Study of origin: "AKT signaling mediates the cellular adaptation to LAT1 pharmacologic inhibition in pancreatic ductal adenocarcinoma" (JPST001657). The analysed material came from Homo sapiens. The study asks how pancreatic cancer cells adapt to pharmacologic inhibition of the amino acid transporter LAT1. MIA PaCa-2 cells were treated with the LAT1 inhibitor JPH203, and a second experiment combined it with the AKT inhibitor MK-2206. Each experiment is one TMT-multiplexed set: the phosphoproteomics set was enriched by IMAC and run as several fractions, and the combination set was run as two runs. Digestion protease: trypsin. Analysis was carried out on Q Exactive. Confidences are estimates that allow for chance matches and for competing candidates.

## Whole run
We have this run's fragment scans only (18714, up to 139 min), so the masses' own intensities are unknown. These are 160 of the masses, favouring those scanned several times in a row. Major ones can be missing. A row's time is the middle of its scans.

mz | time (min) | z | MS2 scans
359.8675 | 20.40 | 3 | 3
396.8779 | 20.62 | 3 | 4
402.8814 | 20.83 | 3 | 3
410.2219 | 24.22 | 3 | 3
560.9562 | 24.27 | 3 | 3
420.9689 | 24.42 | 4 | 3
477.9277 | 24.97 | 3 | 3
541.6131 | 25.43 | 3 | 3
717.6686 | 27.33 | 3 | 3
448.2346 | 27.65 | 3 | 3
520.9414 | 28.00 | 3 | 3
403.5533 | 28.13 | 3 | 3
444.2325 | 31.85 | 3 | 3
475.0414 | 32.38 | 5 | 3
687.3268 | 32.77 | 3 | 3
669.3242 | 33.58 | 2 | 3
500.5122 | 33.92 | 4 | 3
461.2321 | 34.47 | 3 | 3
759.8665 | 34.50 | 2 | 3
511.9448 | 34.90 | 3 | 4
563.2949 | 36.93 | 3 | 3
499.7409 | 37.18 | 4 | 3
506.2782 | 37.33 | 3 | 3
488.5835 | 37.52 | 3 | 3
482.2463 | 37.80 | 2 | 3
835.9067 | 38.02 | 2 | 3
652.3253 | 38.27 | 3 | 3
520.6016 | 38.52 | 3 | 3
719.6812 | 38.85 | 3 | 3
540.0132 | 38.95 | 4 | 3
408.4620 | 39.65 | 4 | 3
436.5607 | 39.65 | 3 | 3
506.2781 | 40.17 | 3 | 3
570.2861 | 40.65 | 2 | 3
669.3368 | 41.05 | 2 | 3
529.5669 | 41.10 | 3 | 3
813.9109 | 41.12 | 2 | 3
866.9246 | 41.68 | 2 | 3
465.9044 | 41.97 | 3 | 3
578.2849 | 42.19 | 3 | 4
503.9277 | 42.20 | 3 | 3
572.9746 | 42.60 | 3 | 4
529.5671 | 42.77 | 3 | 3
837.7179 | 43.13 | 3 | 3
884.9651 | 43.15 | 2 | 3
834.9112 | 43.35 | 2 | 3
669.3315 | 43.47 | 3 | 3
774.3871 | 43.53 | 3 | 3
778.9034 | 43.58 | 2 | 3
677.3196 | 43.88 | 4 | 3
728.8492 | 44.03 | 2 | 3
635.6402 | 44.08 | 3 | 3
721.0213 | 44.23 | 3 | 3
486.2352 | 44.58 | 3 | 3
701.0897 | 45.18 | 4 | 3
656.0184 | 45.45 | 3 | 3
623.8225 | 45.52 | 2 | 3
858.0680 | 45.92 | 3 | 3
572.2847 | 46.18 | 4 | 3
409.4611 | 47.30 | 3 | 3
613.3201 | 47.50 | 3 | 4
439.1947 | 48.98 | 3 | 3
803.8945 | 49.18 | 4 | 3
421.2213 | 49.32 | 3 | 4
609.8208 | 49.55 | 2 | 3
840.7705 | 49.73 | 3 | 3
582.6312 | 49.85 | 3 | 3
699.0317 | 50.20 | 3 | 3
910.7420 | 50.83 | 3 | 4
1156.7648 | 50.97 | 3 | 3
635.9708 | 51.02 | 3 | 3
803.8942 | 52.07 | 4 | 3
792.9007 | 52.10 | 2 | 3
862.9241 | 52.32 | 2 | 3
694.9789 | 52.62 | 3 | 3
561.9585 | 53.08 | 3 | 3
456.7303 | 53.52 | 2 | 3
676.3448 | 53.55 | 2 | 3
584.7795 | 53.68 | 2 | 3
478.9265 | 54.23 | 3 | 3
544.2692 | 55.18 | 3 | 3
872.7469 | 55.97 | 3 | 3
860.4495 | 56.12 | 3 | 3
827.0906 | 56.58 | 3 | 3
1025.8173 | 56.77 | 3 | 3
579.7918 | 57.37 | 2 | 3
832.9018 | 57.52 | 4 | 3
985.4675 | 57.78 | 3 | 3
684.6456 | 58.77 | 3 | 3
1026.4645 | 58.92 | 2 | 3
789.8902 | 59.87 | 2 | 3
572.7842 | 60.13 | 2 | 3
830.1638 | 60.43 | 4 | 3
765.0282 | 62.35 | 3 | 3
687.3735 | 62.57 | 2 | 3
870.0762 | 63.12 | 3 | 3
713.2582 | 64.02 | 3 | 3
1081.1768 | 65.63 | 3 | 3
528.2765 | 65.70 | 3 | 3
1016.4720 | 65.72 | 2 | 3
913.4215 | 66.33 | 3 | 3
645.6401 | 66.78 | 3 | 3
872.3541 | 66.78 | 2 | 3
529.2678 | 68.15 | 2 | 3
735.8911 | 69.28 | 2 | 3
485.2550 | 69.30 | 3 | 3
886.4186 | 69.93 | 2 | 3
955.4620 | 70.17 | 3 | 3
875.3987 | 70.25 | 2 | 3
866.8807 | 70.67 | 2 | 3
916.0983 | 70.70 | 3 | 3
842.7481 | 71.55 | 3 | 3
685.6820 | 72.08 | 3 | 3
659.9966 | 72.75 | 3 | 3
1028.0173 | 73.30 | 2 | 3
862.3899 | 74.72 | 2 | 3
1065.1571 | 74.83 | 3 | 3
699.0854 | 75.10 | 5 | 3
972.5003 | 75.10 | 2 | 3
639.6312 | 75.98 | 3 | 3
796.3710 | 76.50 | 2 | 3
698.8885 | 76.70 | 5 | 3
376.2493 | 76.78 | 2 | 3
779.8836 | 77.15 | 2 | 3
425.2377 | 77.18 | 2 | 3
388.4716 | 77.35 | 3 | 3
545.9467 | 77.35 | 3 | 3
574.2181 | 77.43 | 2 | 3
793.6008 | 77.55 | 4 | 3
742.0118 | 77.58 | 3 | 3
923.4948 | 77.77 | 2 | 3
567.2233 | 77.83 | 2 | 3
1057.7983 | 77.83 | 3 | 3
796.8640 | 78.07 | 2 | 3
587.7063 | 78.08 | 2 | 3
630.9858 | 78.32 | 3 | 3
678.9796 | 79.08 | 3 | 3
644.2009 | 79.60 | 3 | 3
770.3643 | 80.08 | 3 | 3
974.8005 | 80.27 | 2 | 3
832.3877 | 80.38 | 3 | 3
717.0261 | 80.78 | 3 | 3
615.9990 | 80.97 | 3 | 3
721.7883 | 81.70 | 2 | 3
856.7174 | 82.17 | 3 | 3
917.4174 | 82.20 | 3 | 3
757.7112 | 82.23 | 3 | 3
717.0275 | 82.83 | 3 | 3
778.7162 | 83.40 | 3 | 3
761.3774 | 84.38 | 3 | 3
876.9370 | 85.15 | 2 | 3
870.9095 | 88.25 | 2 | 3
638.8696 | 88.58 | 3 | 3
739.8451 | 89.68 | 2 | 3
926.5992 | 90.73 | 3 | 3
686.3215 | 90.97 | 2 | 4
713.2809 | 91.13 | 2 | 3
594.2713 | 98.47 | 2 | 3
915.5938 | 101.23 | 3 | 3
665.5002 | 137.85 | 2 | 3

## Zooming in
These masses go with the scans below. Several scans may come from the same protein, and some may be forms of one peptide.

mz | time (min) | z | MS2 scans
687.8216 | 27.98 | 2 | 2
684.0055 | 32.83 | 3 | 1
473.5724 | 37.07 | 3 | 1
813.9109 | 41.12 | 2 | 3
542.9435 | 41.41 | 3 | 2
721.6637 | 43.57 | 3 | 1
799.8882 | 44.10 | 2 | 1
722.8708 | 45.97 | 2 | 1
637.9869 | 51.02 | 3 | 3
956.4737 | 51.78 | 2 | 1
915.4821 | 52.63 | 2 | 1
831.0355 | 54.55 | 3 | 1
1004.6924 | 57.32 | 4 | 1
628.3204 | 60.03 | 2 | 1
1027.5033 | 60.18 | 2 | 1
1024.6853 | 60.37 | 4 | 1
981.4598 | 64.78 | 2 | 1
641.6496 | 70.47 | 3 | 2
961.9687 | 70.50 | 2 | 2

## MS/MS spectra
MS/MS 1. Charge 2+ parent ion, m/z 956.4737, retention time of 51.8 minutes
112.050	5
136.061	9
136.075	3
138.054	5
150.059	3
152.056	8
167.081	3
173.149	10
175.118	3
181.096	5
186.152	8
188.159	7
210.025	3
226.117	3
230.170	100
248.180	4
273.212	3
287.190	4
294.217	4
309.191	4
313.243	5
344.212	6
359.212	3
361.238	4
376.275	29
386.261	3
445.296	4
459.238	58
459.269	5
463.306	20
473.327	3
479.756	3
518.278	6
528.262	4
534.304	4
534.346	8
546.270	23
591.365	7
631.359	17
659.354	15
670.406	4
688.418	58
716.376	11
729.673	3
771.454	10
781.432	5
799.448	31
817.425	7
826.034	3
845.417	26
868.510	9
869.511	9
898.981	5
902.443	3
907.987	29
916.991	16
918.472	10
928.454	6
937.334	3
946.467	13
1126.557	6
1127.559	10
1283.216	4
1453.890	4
Assignments: 226.117 -> int. PGA, 230.170 -> intact tag, 287.190 -> b1, 344.212 -> b2, 376.275 -> y1, 445.296 -> y2-H2O, 459.238 -> b3, 463.306 -> y2, 518.278 -> a4, 528.262 -> b4-H2O, 534.346 -> y3, 546.270 -> b4, 591.365 -> y4, 631.359 -> a5, 659.354 -> b5, 670.406 -> y5-H2O, 688.418 -> y5, 716.376 -> b6, 771.454 -> y6-H3PO4, 817.425 -> a7, 845.417 -> b7, 868.510 -> y7-H3PO4, 869.511 -> y7-H3PO4 isotope, 918.472 -> a8, 928.454 -> b8-H2O, 946.467 -> b8, 1126.557 -> b10-H3PO4
Plausible peptides: {"(+229.16)-GGDSIGETPT(+79.97)PGASK(+229.16)": "very strong, 99%"}
Protein: Splicing factor 3B subunit 1 (SF3B1, O75533)

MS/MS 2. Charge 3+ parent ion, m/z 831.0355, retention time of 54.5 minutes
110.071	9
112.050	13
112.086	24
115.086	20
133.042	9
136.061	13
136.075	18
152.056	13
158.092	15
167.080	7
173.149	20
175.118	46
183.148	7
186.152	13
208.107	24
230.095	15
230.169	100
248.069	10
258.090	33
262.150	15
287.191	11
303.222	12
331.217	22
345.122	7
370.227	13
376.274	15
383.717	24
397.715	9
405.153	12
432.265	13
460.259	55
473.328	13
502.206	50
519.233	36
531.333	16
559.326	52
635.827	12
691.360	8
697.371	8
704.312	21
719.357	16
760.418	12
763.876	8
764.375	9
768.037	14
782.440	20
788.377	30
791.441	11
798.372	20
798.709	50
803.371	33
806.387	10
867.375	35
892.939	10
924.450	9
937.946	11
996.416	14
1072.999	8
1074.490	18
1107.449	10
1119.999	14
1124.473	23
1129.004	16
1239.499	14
Assignments: 112.086 -> Imm-R-NH3, 133.042 -> Imm-C(cam), 136.075 -> Imm-Y, 158.092 -> y1-NH3, 175.118 -> y1, 230.095 -> int. PC(+57.02)-CO, 230.169 -> intact tag, 248.069 -> int. C(+57.02)S, 258.090 -> int. PC(+57.02), 262.150 -> y2, 303.222 -> a1, 331.217 -> b1, 345.122 -> int. PC(+57.02)S, 405.153 -> y3-NH3, 432.265 -> a2, 460.259 -> b2, 502.206 -> y4-NH3, 519.233 -> y4, 531.333 -> a3, 559.326 -> b3, 691.360 -> a4, 704.312 -> y6, 719.357 -> b4, 763.876 -> b11-H3PO4 2+, 764.375 -> b11-H3PO4 2+ isotope, 788.377 -> b5-H3PO4, 798.372 -> precursor-H3PO4 3+, 798.709 -> precursor-H3PO4 3+ isotope, 803.371 -> y13 2+, 867.375 -> y7, 937.946 -> b14-H3PO4 2+, 996.416 -> y8, 1107.449 -> y9-NH3, 1124.473 -> y9, 1239.499 -> y10
Plausible peptides: {"(+229.16)-TEVC(+57.02)S(+79.97)PLRDQEYGQPC(+57.02)SR": "very strong, 99%"}
Protein: PR domain-containing protein 11 (PRDM11, Q9NQV5)

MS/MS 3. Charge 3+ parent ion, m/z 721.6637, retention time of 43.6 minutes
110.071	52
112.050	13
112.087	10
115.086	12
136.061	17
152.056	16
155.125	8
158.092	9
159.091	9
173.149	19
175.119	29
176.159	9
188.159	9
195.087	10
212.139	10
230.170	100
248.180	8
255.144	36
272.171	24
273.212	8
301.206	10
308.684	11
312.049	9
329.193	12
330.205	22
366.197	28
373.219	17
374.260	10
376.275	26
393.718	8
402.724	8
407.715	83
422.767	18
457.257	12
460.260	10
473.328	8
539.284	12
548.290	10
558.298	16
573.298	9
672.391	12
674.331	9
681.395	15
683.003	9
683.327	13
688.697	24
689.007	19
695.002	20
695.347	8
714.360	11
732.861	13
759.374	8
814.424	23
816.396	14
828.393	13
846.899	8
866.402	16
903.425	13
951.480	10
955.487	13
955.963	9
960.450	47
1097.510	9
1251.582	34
Assignments: 110.071 -> Imm-H, 112.087 -> Imm-R-NH3, 158.092 -> y1-NH3, 159.091 -> Imm-W, 175.119 -> y1, 195.087 -> int. GH, 230.170 -> intact tag, 255.144 -> y2-NH3, 272.171 -> y2, 308.684 -> b3 2+, 366.197 -> b4 2+, 373.219 -> y3, 407.715 -> b5-H3PO4 2+, 460.260 -> b2, 573.298 -> y5, 689.007 -> precursor-H3PO4 3+, 714.360 -> b4-NH3, 759.374 -> y6, 814.424 -> b5-H3PO4, 816.396 -> y7, 846.899 -> b14-H3PO4 2+, 903.425 -> y8, 960.450 -> y9, 1097.510 -> y10, 1251.582 -> y12
Plausible peptides: {"(+229.16)-TERDT(+79.97)PGHGSGWAETPR": "very strong, 99%"}
Protein: Splicing factor 3B subunit 1 (SF3B1, O75533)

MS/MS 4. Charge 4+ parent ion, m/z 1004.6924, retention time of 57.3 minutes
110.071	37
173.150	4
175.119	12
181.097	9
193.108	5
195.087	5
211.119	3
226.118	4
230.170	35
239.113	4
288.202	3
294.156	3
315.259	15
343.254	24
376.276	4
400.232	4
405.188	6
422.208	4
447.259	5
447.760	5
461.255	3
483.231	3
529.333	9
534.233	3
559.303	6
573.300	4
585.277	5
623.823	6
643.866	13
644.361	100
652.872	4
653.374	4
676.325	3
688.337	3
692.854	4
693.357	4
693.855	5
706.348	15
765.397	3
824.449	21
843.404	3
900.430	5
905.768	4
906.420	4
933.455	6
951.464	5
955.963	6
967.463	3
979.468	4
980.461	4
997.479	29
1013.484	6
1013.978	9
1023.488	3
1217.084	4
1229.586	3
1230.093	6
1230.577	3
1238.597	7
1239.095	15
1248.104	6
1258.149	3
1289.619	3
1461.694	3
Assignments: 110.071 -> Imm-H, 175.119 -> y1, 195.087 -> int. GH, 211.119 -> int. HT-CO, 226.118 -> int. PAG, 230.170 -> intact tag, 239.113 -> int. HT, 315.259 -> a1, 343.254 -> b1, 422.208 -> y9 2+, 483.231 -> int. PGRGD, 529.333 -> b2, 573.300 -> b8-H3PO4 2+, 623.823 -> b9-H3PO4 2+, 644.361 -> b3, 688.337 -> y8-H2O, 706.348 -> y8, 824.449 -> b5-H3PO4, 843.404 -> y9, 900.430 -> y10, 979.468 -> y11-H2O, 980.461 -> y11-NH3, 997.479 -> y11, 1013.484 -> y22-H3PO4 2+, 1013.978 -> y22-H3PO4 2+ isotope
Plausible peptides: {"(+229.16)-IWDPT(+79.97)PSHTPAGAAT(+79.97)PGRGDTPGHAT(+79.97)PGHGGATSSAR": "weak, 45%", "(+229.16)-IWDPT(+79.97)PSHTPAGAAT(+79.97)PGRGDT(+79.97)PGHATPGHGGATSSAR": "very weak, 20%", "(+229.16)-IWDPT(+79.97)PSHT(+79.97)PAGAATPGRGDTPGHAT(+79.97)PGHGGATSSAR": "very weak, 5%", "(+229.16)-IWDPT(+79.97)PSHTPAGAATPGRGDT(+79.97)PGHAT(+79.97)PGHGGATSSAR": "very weak, 5%"}
Protein: Splicing factor 3B subunit 1 (SF3B1, O75533), if the peptide is right

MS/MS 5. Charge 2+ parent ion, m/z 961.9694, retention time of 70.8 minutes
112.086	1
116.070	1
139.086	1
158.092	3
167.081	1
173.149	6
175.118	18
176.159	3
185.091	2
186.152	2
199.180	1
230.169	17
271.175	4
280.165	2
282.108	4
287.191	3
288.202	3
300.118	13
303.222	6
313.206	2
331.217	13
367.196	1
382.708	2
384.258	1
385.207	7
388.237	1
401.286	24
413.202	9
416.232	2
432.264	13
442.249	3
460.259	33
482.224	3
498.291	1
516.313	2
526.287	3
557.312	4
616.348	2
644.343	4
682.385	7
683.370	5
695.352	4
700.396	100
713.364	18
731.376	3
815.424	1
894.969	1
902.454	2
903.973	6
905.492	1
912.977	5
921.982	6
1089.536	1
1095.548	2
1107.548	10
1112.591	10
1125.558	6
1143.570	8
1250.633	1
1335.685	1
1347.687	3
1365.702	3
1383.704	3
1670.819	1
Assignments: 112.086 -> Imm-R-NH3, 158.092 -> y1-NH3, 167.081 -> int. PS-H2O, 175.118 -> y1, 185.091 -> int. PS, 230.169 -> intact tag, 271.175 -> y2-NH3, 282.108 -> int. SDP-H2O, 288.202 -> y2, 300.118 -> int. SDP, 303.222 -> a1, 331.217 -> b1, 384.258 -> y3-NH3, 401.286 -> y3, 413.202 -> int. PLSD, 432.264 -> a2, 442.249 -> b2-H2O, 460.259 -> b2, 516.313 -> y4, 526.287 -> int. PSDII, 557.312 -> b3, 616.348 -> a4, 644.343 -> b4, 682.385 -> y6-H2O, 683.370 -> y6-NH3, 700.396 -> y6, 713.364 -> b5-H3PO4, 815.424 -> y7, 902.454 -> y8, 912.977 -> precursor-H3PO4 2+, 1112.591 -> y10, 1125.558 -> b9-H3PO4, 1365.702 -> y13-H3PO4
Plausible peptides: {"(+229.16)-TEPSS(+79.97)PLSDPSDIIR": "very strong, 98%"}
Protein: Zinc finger and BTB domain-containing protein 21 (ZBTB21, Q9ULJ3)

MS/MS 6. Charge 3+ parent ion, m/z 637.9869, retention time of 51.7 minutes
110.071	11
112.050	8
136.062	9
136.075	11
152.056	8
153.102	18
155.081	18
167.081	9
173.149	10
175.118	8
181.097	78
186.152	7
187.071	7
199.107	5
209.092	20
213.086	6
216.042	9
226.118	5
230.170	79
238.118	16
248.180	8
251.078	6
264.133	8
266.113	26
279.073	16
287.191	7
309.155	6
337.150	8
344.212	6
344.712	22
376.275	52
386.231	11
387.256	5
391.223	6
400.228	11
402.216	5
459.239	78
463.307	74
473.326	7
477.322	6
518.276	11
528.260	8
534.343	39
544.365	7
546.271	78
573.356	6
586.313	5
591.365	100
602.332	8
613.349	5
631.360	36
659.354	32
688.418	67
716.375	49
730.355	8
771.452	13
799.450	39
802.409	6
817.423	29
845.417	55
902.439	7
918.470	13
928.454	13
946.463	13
The same neutral mass as scan 1, in a different charge state and at about the same time. The peaks in common include that scan's b6, b7, b8, y1, y2, y3, y4 and y5.
Assignments: 155.081 -> int. PG, 181.097 -> int. TP-H2O, 187.071 -> int. GE, 199.107 -> int. TP, 226.118 -> int. PGA, 230.170 -> intact tag, 251.078 -> int. PT(+79.97)-CO, 279.073 -> int. PT(+79.97), 287.191 -> b1, 344.212 -> b2, 344.712 -> y5 2+, 376.275 -> y1, 386.231 -> y6-H3PO4 2+, 459.239 -> b3, 463.307 -> y2, 518.276 -> a4, 528.260 -> b4-H2O, 534.343 -> y3, 546.271 -> b4, 573.356 -> y4-H2O, 591.365 -> y4, 631.360 -> a5, 659.354 -> b5, 688.418 -> y5, 716.375 -> b6, 771.452 -> y6-H3PO4, 817.423 -> a7, 845.417 -> b7, 918.470 -> a8, 928.454 -> b8-H2O, 946.463 -> b8
Plausible peptides: {"(+229.16)-GGDSIGETPT(+79.97)PGASK(+229.16)": "very strong, 98%"}
Protein: Splicing factor 3B subunit 1 (SF3B1, O75533)

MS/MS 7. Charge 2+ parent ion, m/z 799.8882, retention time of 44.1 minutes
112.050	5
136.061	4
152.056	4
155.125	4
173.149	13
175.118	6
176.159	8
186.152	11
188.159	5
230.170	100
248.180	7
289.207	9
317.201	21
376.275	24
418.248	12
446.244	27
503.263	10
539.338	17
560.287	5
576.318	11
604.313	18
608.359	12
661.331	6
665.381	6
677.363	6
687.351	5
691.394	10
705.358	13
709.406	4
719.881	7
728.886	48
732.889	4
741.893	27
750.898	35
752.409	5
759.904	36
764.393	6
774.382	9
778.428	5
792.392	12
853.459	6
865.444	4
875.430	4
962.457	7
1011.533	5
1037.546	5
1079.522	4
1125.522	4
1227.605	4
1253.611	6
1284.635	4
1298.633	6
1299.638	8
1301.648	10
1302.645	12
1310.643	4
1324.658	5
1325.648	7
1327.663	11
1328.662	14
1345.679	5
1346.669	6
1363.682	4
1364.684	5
Assignments: 230.170 -> intact tag, 289.207 -> a1, 317.201 -> b1, 376.275 -> y1, 418.248 -> a2, 446.244 -> b2, 503.263 -> b3, 539.338 -> y2, 576.318 -> a4, 604.313 -> b4, 608.359 -> y3-H3PO4, 677.363 -> a5, 687.351 -> b5-H2O, 705.358 -> b5, 709.406 -> y4-H3PO4, 750.898 -> precursor-H3PO4 2+, 764.393 -> a6, 774.382 -> b6-H2O, 792.392 -> b6, 875.430 -> b7-H2O, 962.457 -> b8-H3PO4, 1125.522 -> b9-H3PO4
Plausible peptides: {"(+229.16)-SEGTTSTS(+79.97)YK(+229.16)": "strong, 90%", "(+229.16)-SEGTTST(+79.97)SYK(+229.16)": "very weak, 10%"}
Protein: Palmitoyltransferase ZDHHC5 (ZDHHC5, Q9C0B5)

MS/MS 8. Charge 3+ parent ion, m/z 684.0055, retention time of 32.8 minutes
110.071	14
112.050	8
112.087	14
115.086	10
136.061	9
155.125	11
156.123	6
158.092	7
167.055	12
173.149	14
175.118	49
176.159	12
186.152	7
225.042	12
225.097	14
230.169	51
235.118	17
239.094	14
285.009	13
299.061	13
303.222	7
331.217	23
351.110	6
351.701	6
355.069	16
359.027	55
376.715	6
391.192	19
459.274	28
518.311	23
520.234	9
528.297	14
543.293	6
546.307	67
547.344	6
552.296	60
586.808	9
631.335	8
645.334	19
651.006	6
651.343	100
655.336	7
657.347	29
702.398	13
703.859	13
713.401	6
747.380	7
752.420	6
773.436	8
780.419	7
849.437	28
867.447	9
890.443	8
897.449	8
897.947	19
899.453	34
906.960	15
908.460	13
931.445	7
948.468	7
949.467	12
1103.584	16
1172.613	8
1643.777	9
Assignments: 110.071 -> Imm-H, 112.087 -> Imm-R-NH3, 158.092 -> y1-NH3, 175.118 -> y1, 230.169 -> intact tag, 235.118 -> int. PH, 303.222 -> a1, 331.217 -> b1, 391.192 -> y3, 459.274 -> b2, 518.311 -> a3, 520.234 -> y4, 528.297 -> b3-H2O, 543.293 -> y7-H2O 2+, 546.307 -> b3, 552.296 -> y7 2+, 586.808 -> y8-H3PO4 2+, 651.343 -> precursor-H3PO4 3+, 655.336 -> y9-H3PO4 2+, 703.859 -> y10-H3PO4 2+, 713.401 -> int. PK(+229.16)EE, 747.380 -> y11-H3PO4 2+, 752.420 -> a5, 780.419 -> b5, 849.437 -> b6-H3PO4, 1103.584 -> y7, 1172.613 -> y8-H3PO4
Plausible peptides: {"(+229.16)-TQSPHS(+79.97)PK(+229.16)EESER": "very strong, 99%"}
Protein: Rho GTPase-activating protein 21 (ARHGAP21, Q5T5U3)

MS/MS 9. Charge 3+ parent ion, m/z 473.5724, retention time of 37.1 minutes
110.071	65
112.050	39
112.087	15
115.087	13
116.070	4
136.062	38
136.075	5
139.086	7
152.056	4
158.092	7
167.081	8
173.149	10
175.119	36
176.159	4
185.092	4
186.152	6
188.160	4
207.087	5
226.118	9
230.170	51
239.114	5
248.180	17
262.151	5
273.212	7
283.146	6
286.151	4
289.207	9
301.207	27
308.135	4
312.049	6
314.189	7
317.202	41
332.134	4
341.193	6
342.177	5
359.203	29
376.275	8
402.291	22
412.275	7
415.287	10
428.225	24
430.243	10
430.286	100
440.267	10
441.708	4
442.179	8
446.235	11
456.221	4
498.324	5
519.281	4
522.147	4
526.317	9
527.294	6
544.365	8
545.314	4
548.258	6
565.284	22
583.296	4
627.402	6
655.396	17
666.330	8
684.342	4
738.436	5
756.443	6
Assignments: 110.071 -> Imm-H, 112.087 -> Imm-R-NH3, 158.092 -> y1-NH3, 167.081 -> int. PS-H2O, 175.119 -> y1, 185.092 -> int. PS, 226.118 -> int. PQ, 230.170 -> intact tag, 239.114 -> int. TH, 262.151 -> y2, 283.146 -> y5-H3PO4 2+, 289.207 -> a1, 317.202 -> b1, 332.134 -> y5 2+, 341.193 -> y3-H2O, 342.177 -> y3-NH3, 359.203 -> y3, 402.291 -> a2, 412.275 -> b2-H2O, 428.225 -> y4-H3PO4, 430.286 -> b2, 565.284 -> y5-H3PO4, 627.402 -> a4, 655.396 -> b4, 666.330 -> y6-H3PO4, 738.436 -> b5-H2O, 756.443 -> b5
Plausible peptides: {"(+229.16)-SLPQTHS(+79.97)PSR": "very strong, 99%"}
Protein: Cyclic AMP-responsive element-binding protein 3-like protein 2 (CREB3L2, Q70SY1)

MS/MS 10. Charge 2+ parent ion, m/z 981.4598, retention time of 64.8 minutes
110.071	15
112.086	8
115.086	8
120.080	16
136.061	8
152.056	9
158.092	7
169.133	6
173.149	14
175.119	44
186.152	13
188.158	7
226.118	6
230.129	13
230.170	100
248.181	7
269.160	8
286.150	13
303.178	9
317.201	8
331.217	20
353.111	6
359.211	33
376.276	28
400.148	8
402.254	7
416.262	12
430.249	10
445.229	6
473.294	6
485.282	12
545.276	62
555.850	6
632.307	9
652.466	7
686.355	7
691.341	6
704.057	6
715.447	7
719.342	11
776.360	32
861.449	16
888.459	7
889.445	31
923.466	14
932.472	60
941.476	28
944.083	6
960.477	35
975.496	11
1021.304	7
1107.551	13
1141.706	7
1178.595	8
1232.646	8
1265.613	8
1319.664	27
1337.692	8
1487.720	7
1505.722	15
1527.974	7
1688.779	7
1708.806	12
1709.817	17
Assignments: 112.086 -> Imm-R-NH3, 120.080 -> Imm-F, 158.092 -> y1-NH3, 175.119 -> y1, 230.170 -> intact tag, 286.150 -> y2-NH3, 303.178 -> y2, 331.217 -> a1, 359.211 -> b1, 402.254 -> a2, 416.262 -> y3, 430.249 -> b2, 485.282 -> y4-H3PO4, 545.276 -> b3, 632.307 -> b4, 686.355 -> y6-H3PO4, 691.341 -> a5, 719.342 -> b5, 776.360 -> b6, 861.449 -> a7, 889.445 -> b7, 932.472 -> precursor-H3PO4 2+, 960.477 -> b8, 975.496 -> y9-H3PO4, 1107.551 -> b9, 1178.595 -> b10, 1232.646 -> y12-H3PO4, 1265.613 -> b11, 1319.664 -> y13-H3PO4, 1505.722 -> y15-H3PO4
Plausible peptides: {"(+229.16)-EADSSGLAFASNS(+79.97)LQR": "very strong, 98%"}
Protein: Partitioning defective 6 homolog alpha (PARD6A, Q9NPB6)

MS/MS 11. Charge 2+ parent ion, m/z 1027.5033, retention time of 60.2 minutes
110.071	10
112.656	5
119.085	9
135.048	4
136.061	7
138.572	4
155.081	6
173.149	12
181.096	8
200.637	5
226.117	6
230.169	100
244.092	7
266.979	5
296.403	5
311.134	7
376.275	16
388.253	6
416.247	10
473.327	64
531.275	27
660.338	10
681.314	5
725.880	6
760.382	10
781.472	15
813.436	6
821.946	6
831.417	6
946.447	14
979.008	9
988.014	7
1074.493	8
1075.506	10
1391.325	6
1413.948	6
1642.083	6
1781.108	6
Assignments: 226.117 -> int. PGA, 230.169 -> intact tag, 376.275 -> y1, 388.253 -> a1, 416.247 -> b1, 473.327 -> y2, 531.275 -> b2, 760.382 -> b4, 781.472 -> y6-H3PO4, 831.417 -> b5, 946.447 -> b6, 1074.493 -> b7
Plausible peptides: {"(+229.16)-WDQTADQTPGAT(+79.97)PK(+229.16)": "strong, 95%"}
Protein: Splicing factor 3B subunit 1 (SF3B1, O75533)

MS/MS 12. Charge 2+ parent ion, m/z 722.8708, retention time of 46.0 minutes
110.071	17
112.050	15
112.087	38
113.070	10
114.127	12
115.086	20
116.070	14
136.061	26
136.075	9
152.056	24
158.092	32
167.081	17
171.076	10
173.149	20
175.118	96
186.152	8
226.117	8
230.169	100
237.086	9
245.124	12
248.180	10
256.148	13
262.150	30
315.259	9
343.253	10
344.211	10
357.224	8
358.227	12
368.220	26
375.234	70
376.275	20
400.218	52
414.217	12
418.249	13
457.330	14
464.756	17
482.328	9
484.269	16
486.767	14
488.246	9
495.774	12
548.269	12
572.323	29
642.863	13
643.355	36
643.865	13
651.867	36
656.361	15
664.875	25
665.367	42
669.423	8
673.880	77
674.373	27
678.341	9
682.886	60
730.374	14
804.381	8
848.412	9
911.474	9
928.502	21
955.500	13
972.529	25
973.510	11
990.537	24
Assignments: 112.087 -> Imm-R-NH3, 158.092 -> y1-NH3, 175.118 -> y1, 230.169 -> intact tag, 245.124 -> y2-NH3, 262.150 -> y2, 315.259 -> a1, 343.253 -> b1, 357.224 -> y3-H2O, 375.234 -> y3, 482.328 -> b2-NH3, 486.767 -> b7-H3PO4 2+, 669.423 -> b4-H3PO4, 673.880 -> precursor-H3PO4 2+, 678.341 -> y6, 848.412 -> y8-H3PO4, 972.529 -> b7-H3PO4
Plausible peptides: {"(+229.16)-LRTS(+79.97)TSDLSR": "moderate, 65%", "(+229.16)-LRT(+79.97)STSDLSR": "very weak, 25%", "(+229.16)-LRTSTS(+79.97)DLSR": "very weak, 5%"}
Protein: Rho GTPase-activating protein 21 (ARHGAP21, Q5T5U3)

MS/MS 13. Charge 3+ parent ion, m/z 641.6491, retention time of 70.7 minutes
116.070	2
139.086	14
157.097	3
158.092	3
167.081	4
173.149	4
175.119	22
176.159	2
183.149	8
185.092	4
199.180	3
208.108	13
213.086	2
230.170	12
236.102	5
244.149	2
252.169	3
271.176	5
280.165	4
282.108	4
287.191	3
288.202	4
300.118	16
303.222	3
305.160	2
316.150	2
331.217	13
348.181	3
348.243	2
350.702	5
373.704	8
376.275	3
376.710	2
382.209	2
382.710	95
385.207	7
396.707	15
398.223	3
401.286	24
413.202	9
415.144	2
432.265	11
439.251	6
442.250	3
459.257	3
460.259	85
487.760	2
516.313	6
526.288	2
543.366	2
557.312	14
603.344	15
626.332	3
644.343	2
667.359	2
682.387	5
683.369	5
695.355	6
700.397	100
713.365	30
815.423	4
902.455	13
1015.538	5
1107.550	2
The same neutral mass as scan 5, in a different charge state and at about the same time. Shared peaks include scan 5's b4, y1, y2, y3, y4, y6, y7 and y8.
Assignments: 157.097 -> int. PS-CO, 158.092 -> y1-NH3, 167.081 -> int. PS-H2O, 175.119 -> y1, 185.092 -> int. PS, 213.086 -> int. DP, 230.170 -> intact tag, 271.176 -> y2-NH3, 282.108 -> int. SDP-H2O, 288.202 -> y2, 300.118 -> int. SDP, 303.222 -> a1, 316.150 -> int. LSD, 331.217 -> b1, 350.702 -> y6 2+, 401.286 -> y3, 413.202 -> int. PLSD, 415.144 -> int. DPSD, 432.265 -> a2, 442.250 -> b2-H2O, 460.259 -> b2, 516.313 -> y4, 526.288 -> int. PSDII, 557.312 -> b3, 603.344 -> y5, 626.332 -> b4-H2O, 644.343 -> b4, 682.387 -> y6-H2O, 683.369 -> y6-NH3, 700.397 -> y6, 713.365 -> b5-H3PO4, 815.423 -> y7, 902.455 -> y8, 1015.538 -> y9
Plausible peptides: {"(+229.16)-TEPSS(+79.97)PLSDPSDIIR": "very strong, 98%"}
Protein: Zinc finger and BTB domain-containing protein 21 (ZBTB21, Q9ULJ3)

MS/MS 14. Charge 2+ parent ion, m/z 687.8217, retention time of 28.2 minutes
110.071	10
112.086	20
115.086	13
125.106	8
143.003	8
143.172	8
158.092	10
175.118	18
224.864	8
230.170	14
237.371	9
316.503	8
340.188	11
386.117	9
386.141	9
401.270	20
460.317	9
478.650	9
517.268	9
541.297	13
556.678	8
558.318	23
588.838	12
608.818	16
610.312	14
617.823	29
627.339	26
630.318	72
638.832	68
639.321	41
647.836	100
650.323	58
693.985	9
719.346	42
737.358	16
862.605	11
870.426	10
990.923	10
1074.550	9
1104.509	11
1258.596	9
Assignments: no assignments
Plausible peptides: no peptide assigned

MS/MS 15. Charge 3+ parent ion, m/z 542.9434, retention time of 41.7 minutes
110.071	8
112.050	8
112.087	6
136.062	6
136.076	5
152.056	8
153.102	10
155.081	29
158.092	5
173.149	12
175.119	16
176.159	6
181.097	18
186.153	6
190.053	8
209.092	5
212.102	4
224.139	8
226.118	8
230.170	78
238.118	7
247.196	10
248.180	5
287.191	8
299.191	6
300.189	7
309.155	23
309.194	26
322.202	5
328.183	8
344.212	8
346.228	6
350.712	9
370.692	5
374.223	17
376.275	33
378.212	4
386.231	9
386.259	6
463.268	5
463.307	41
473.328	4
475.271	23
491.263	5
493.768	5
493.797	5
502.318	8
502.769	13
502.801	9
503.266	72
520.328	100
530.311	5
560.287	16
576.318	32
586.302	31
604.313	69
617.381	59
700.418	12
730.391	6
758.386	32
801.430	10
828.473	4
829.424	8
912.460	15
Assignments: 155.081 -> int. PG, 226.118 -> int. PGA, 230.170 -> intact tag, 287.191 -> b1, 300.189 -> y4-H2O 2+, 309.194 -> y4 2+, 346.228 -> a2, 350.712 -> y5-H3PO4 2+, 374.223 -> b2, 376.275 -> y1, 386.231 -> y6-H3PO4 2+, 463.268 -> y8-H3PO4 2+, 463.307 -> y2, 475.271 -> a3, 502.318 -> y3-H2O, 503.266 -> b3, 520.328 -> y3, 576.318 -> a4, 586.302 -> b4-H2O, 604.313 -> b4, 617.381 -> y4, 700.418 -> y5-H3PO4, 730.391 -> a6, 758.386 -> b6, 801.430 -> a7, 828.473 -> y7-H3PO4, 829.424 -> b7, 912.460 -> b8-H3PO4
Plausible peptides: {"(+229.16)-GSETPGAT(+79.97)PGSK(+229.16)": "very strong, 99%"}
Protein: Splicing factor 3B subunit 1 (SF3B1, O75533)

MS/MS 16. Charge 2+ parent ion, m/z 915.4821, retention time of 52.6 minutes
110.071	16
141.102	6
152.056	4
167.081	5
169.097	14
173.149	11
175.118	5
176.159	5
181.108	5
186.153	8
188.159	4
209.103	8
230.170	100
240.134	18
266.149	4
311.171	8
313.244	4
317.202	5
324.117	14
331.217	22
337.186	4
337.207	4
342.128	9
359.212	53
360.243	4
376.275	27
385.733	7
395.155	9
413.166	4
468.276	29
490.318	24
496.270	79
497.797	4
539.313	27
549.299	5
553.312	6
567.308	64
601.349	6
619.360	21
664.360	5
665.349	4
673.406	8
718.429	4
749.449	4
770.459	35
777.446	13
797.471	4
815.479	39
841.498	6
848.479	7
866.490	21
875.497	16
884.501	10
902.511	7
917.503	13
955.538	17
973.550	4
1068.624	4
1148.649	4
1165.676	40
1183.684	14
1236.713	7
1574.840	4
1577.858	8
Assignments: 110.071 -> Imm-H, 141.102 -> int. AP-CO, 169.097 -> int. AP, 181.108 -> int. HA-CO, 209.103 -> int. HA, 230.170 -> intact tag, 331.217 -> a1, 359.212 -> b1, 376.275 -> y1, 468.276 -> a2, 490.318 -> y2, 496.270 -> b2, 539.313 -> a3, 549.299 -> b3-H2O, 567.308 -> b3, 601.349 -> y3-H2O, 619.360 -> y3, 664.360 -> b4, 718.429 -> y4, 749.449 -> a5, 777.446 -> b5, 797.471 -> y5-H2O, 815.479 -> y5, 848.479 -> b6, 866.490 -> precursor-H3PO4 2+, 884.501 -> y6-H3PO4, 917.503 -> b7-H3PO4, 955.538 -> y7-H3PO4, 1068.624 -> y8-H3PO4, 1165.676 -> y9-H3PO4, 1236.713 -> y10-H3PO4
Plausible peptides: {"(+229.16)-EHAPLAS(+79.97)PVENK(+229.16)": "very strong, 99%"}
Protein: Zinc finger and BTB domain-containing protein 21 (ZBTB21, Q9ULJ3)

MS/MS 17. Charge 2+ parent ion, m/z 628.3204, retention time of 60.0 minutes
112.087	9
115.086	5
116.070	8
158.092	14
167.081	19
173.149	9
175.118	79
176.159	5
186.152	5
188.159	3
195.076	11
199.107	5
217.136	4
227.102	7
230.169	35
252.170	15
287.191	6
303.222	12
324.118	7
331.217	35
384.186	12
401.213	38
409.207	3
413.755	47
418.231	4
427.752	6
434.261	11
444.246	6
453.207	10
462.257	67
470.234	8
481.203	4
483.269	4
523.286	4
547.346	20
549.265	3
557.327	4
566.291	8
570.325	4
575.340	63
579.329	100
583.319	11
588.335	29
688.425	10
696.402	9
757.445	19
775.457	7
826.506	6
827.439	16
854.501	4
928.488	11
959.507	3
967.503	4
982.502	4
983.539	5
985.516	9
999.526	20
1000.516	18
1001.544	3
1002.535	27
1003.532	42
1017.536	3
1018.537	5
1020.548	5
Assignments: 112.087 -> Imm-R-NH3, 158.092 -> y1-NH3, 175.118 -> y1, 199.107 -> int. PE-CO, 227.102 -> int. PE, 230.169 -> intact tag, 303.222 -> a1, 331.217 -> b1, 384.186 -> y3-NH3, 401.213 -> y3, 434.261 -> a2, 444.246 -> b2-H2O, 462.257 -> b2, 470.234 -> y4-H3PO4, 547.346 -> a3, 557.327 -> b3-H2O, 575.340 -> b3, 579.329 -> precursor-H3PO4 2+, 583.319 -> y5-H3PO4, 688.425 -> b4, 696.402 -> y6-H3PO4, 757.445 -> b5-H3PO4, 827.439 -> y7-H3PO4, 854.501 -> b6-H3PO4, 983.539 -> b7-H3PO4
Plausible peptides: {"(+229.16)-TMIIS(+79.97)PER": "very strong, 99%"}
Protein: Splicing factor 3B subunit 1 (SF3B1, O75533)

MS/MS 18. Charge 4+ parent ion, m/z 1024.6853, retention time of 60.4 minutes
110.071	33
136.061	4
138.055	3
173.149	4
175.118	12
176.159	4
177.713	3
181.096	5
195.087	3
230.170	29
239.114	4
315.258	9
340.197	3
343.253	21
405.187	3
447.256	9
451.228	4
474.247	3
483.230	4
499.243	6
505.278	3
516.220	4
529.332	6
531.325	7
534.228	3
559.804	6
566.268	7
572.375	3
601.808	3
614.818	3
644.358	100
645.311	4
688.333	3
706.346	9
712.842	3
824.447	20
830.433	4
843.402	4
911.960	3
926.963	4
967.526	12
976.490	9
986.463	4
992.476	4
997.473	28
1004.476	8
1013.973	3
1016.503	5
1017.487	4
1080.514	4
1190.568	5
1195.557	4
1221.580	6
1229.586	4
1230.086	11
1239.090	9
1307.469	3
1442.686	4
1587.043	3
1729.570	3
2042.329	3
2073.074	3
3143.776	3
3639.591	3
Assignments: 110.071 -> Imm-H, 175.118 -> y1, 195.087 -> int. GH, 230.170 -> intact tag, 315.258 -> a1, 343.253 -> b1, 483.230 -> int. PGRGD, 499.243 -> y11 2+, 529.332 -> b2, 644.358 -> b3, 688.333 -> y8-H2O, 706.346 -> y8, 824.447 -> b5-H3PO4, 843.402 -> y9, 997.473 -> y11, 1080.514 -> y12-H3PO4, 1442.686 -> y16-H3PO4
Plausible peptides: {"(+229.16)-IWDPT(+79.97)PSHT(+79.97)PAGAATPGRGDT(+79.97)PGHAT(+79.97)PGHGGATSSAR": "very weak, 20%", "(+229.16)-IWDPT(+79.97)PSHTPAGAAT(+79.97)PGRGDT(+79.97)PGHAT(+79.97)PGHGGATSSAR": "very weak, 20%", "(+229.16)-IWDPT(+79.97)PSHT(+79.97)PAGAAT(+79.97)PGRGDTPGHAT(+79.97)PGHGGATSSAR": "very weak, 15%", "(+229.16)-IWDPT(+79.97)PS(+79.97)HTPAGAATPGRGDT(+79.97)PGHAT(+79.97)PGHGGATSSAR": "very weak, 10%"}
Protein: Splicing factor 3B subunit 1 (SF3B1, O75533), if the peptide is right

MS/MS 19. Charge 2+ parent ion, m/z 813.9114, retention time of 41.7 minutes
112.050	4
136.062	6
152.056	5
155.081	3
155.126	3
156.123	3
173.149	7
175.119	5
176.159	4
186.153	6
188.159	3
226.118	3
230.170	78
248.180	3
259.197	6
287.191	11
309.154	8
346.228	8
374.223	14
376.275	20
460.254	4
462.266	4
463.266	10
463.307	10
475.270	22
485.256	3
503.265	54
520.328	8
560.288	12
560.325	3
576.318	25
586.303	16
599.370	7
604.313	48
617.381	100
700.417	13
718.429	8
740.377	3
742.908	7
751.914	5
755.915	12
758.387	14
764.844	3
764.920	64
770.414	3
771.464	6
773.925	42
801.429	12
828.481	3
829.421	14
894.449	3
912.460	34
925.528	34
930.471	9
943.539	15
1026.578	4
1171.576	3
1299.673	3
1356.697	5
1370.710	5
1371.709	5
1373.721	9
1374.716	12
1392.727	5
The same neutral mass as scan 15, at another charge and at about the same time. Recurring here: that scan's b3, b4, b6, b7, y1, y2, y3 and y4.
Assignments: 155.081 -> int. PG, 226.118 -> int. PGA, 230.170 -> intact tag, 259.197 -> a1, 287.191 -> b1, 346.228 -> a2, 374.223 -> b2, 376.275 -> y1, 463.266 -> y8-H3PO4 2+, 463.307 -> y2, 475.270 -> a3, 485.256 -> b3-H2O, 503.265 -> b3, 520.328 -> y3, 576.318 -> a4, 586.303 -> b4-H2O, 599.370 -> y4-H2O, 604.313 -> b4, 617.381 -> y4, 700.417 -> y5-H3PO4, 740.377 -> b6-H2O, 758.387 -> b6, 764.920 -> precursor-H3PO4 2+, 801.429 -> a7, 828.481 -> y7-H3PO4, 829.421 -> b7, 912.460 -> b8-H3PO4, 925.528 -> y8-H3PO4, 1026.578 -> y9-H3PO4
Plausible peptides: {"(+229.16)-GSETPGAT(+79.97)PGSK(+229.16)": "very strong, 99%"}
Protein: Splicing factor 3B subunit 1 (SF3B1, O75533)

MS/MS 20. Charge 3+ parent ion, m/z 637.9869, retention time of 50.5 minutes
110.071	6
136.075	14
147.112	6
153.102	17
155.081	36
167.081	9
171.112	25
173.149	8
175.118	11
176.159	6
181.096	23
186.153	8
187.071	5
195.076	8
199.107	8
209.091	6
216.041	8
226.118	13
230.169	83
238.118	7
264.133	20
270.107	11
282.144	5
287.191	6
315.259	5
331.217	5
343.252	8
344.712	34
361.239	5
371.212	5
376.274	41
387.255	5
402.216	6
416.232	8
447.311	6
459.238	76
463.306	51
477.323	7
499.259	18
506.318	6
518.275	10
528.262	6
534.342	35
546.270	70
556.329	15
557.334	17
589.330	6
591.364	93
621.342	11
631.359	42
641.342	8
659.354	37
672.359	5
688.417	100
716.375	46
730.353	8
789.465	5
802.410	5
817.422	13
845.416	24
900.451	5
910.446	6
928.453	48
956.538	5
Same precursor as scan 6. A modification may sit on another residue here, which would move the fragments between the two sites. The peaks in common include scan 6's b6, b7, y1, y2, y3, y4, y5 and y5 2+.
Assignments: 155.081 -> int. PG, 171.112 -> int. IG, 181.096 -> int. PT-H2O, 187.071 -> int. GE, 199.107 -> int. PT, 226.118 -> int. PGA, 230.169 -> intact tag, 287.191 -> b1, 344.712 -> y5 2+, 376.274 -> y1, 459.238 -> b3, 463.306 -> y2, 518.275 -> a4, 528.262 -> b4-H2O, 534.342 -> y3, 546.270 -> b4, 591.364 -> y4, 631.359 -> a5, 641.342 -> b5-H2O, 659.354 -> b5, 688.417 -> y5, 716.375 -> b6, 789.465 -> y6, 817.422 -> a7, 845.416 -> b7, 928.453 -> b8-H3PO4
Plausible peptides: {"(+229.16)-GGDSIGET(+79.97)PTPGASK(+229.16)": "very strong, 98%"}
Protein: Splicing factor 3B subunit 1 (SF3B1, O75533)

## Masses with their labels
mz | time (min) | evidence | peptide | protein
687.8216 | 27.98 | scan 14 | unlabelled | -
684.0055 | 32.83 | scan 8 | (+229.16)-TQSPHS(+79.97)PK(+229.16)EESER | ARHGAP21
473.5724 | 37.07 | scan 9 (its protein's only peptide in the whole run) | (+229.16)-SLPQTHS(+79.97)PSR | CREB3L2 (rests on one peptide)
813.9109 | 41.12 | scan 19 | (+229.16)-GSETPGAT(+79.97)PGSK(+229.16) | SF3B1
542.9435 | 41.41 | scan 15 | (+229.16)-GSETPGAT(+79.97)PGSK(+229.16) | SF3B1
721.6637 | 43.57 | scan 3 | (+229.16)-TERDT(+79.97)PGHGSGWAETPR | SF3B1
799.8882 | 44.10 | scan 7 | (+229.16)-SEGTTSTS(+79.97)YK(+229.16) (site uncertain) | ZDHHC5
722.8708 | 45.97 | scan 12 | (+229.16)-LRTS(+79.97)TSDLSR (site uncertain) | ARHGAP21
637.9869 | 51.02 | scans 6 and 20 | (+229.16)-GGDSIGETPT(+79.97)PGASK(+229.16) | SF3B1
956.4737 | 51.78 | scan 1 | (+229.16)-GGDSIGETPT(+79.97)PGASK(+229.16) | SF3B1
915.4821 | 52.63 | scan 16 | (+229.16)-EHAPLAS(+79.97)PVENK(+229.16) | ZBTB21
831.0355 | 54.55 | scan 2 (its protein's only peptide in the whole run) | (+229.16)-TEVC(+57.02)S(+79.97)PLRDQEYGQPC(+57.02)SR | PRDM11 (rests on one peptide)
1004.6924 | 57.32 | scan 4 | (+229.16)-IWDPT(+79.97)PSHTPAGAAT(+79.97)PGRGDTPGHAT(+79.97)PGHGGATSSAR (only a guess) | SF3B1, if the peptide is right
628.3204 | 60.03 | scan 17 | (+229.16)-TMIIS(+79.97)PER | SF3B1
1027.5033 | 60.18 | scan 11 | (+229.16)-WDQTADQTPGAT(+79.97)PK(+229.16) | SF3B1
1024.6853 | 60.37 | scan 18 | (+229.16)-IWDPT(+79.97)PSHT(+79.97)PAGAATPGRGDT(+79.97)PGHAT(+79.97)PGHGGATSSAR (only a guess) | SF3B1, if the peptide is right
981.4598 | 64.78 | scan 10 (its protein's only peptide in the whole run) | (+229.16)-EADSSGLAFASNS(+79.97)LQR | PARD6A (rests on one peptide)
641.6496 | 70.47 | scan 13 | (+229.16)-TEPSS(+79.97)PLSDPSDIIR | ZBTB21
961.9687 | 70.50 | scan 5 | (+229.16)-TEPSS(+79.97)PLSDPSDIIR | ZBTB21

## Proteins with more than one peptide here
- Scans 1, 3, 6, 11, 15, 17, 19 and 20: 5 peptides of Splicing factor 3B subunit 1 (SF3B1, O75533). These scans cover residues 125-132, 200-213, 241-252, 299-315 and 319-333 of its 1304 residues. Scans 4 and 18 may belong here too.
- Scans 5, 13 and 16: 2 peptides of Zinc finger and BTB domain-containing protein 21 (ZBTB21, Q9ULJ3). These scans cover residues 431-445 and 708-719 of its 1066 residues.
- Scans 8 and 12: 2 peptides of Rho GTPase-activating protein 21 (ARHGAP21, Q5T5U3). These scans cover residues 1094-1106 and 1858-1867 of its 1958 residues.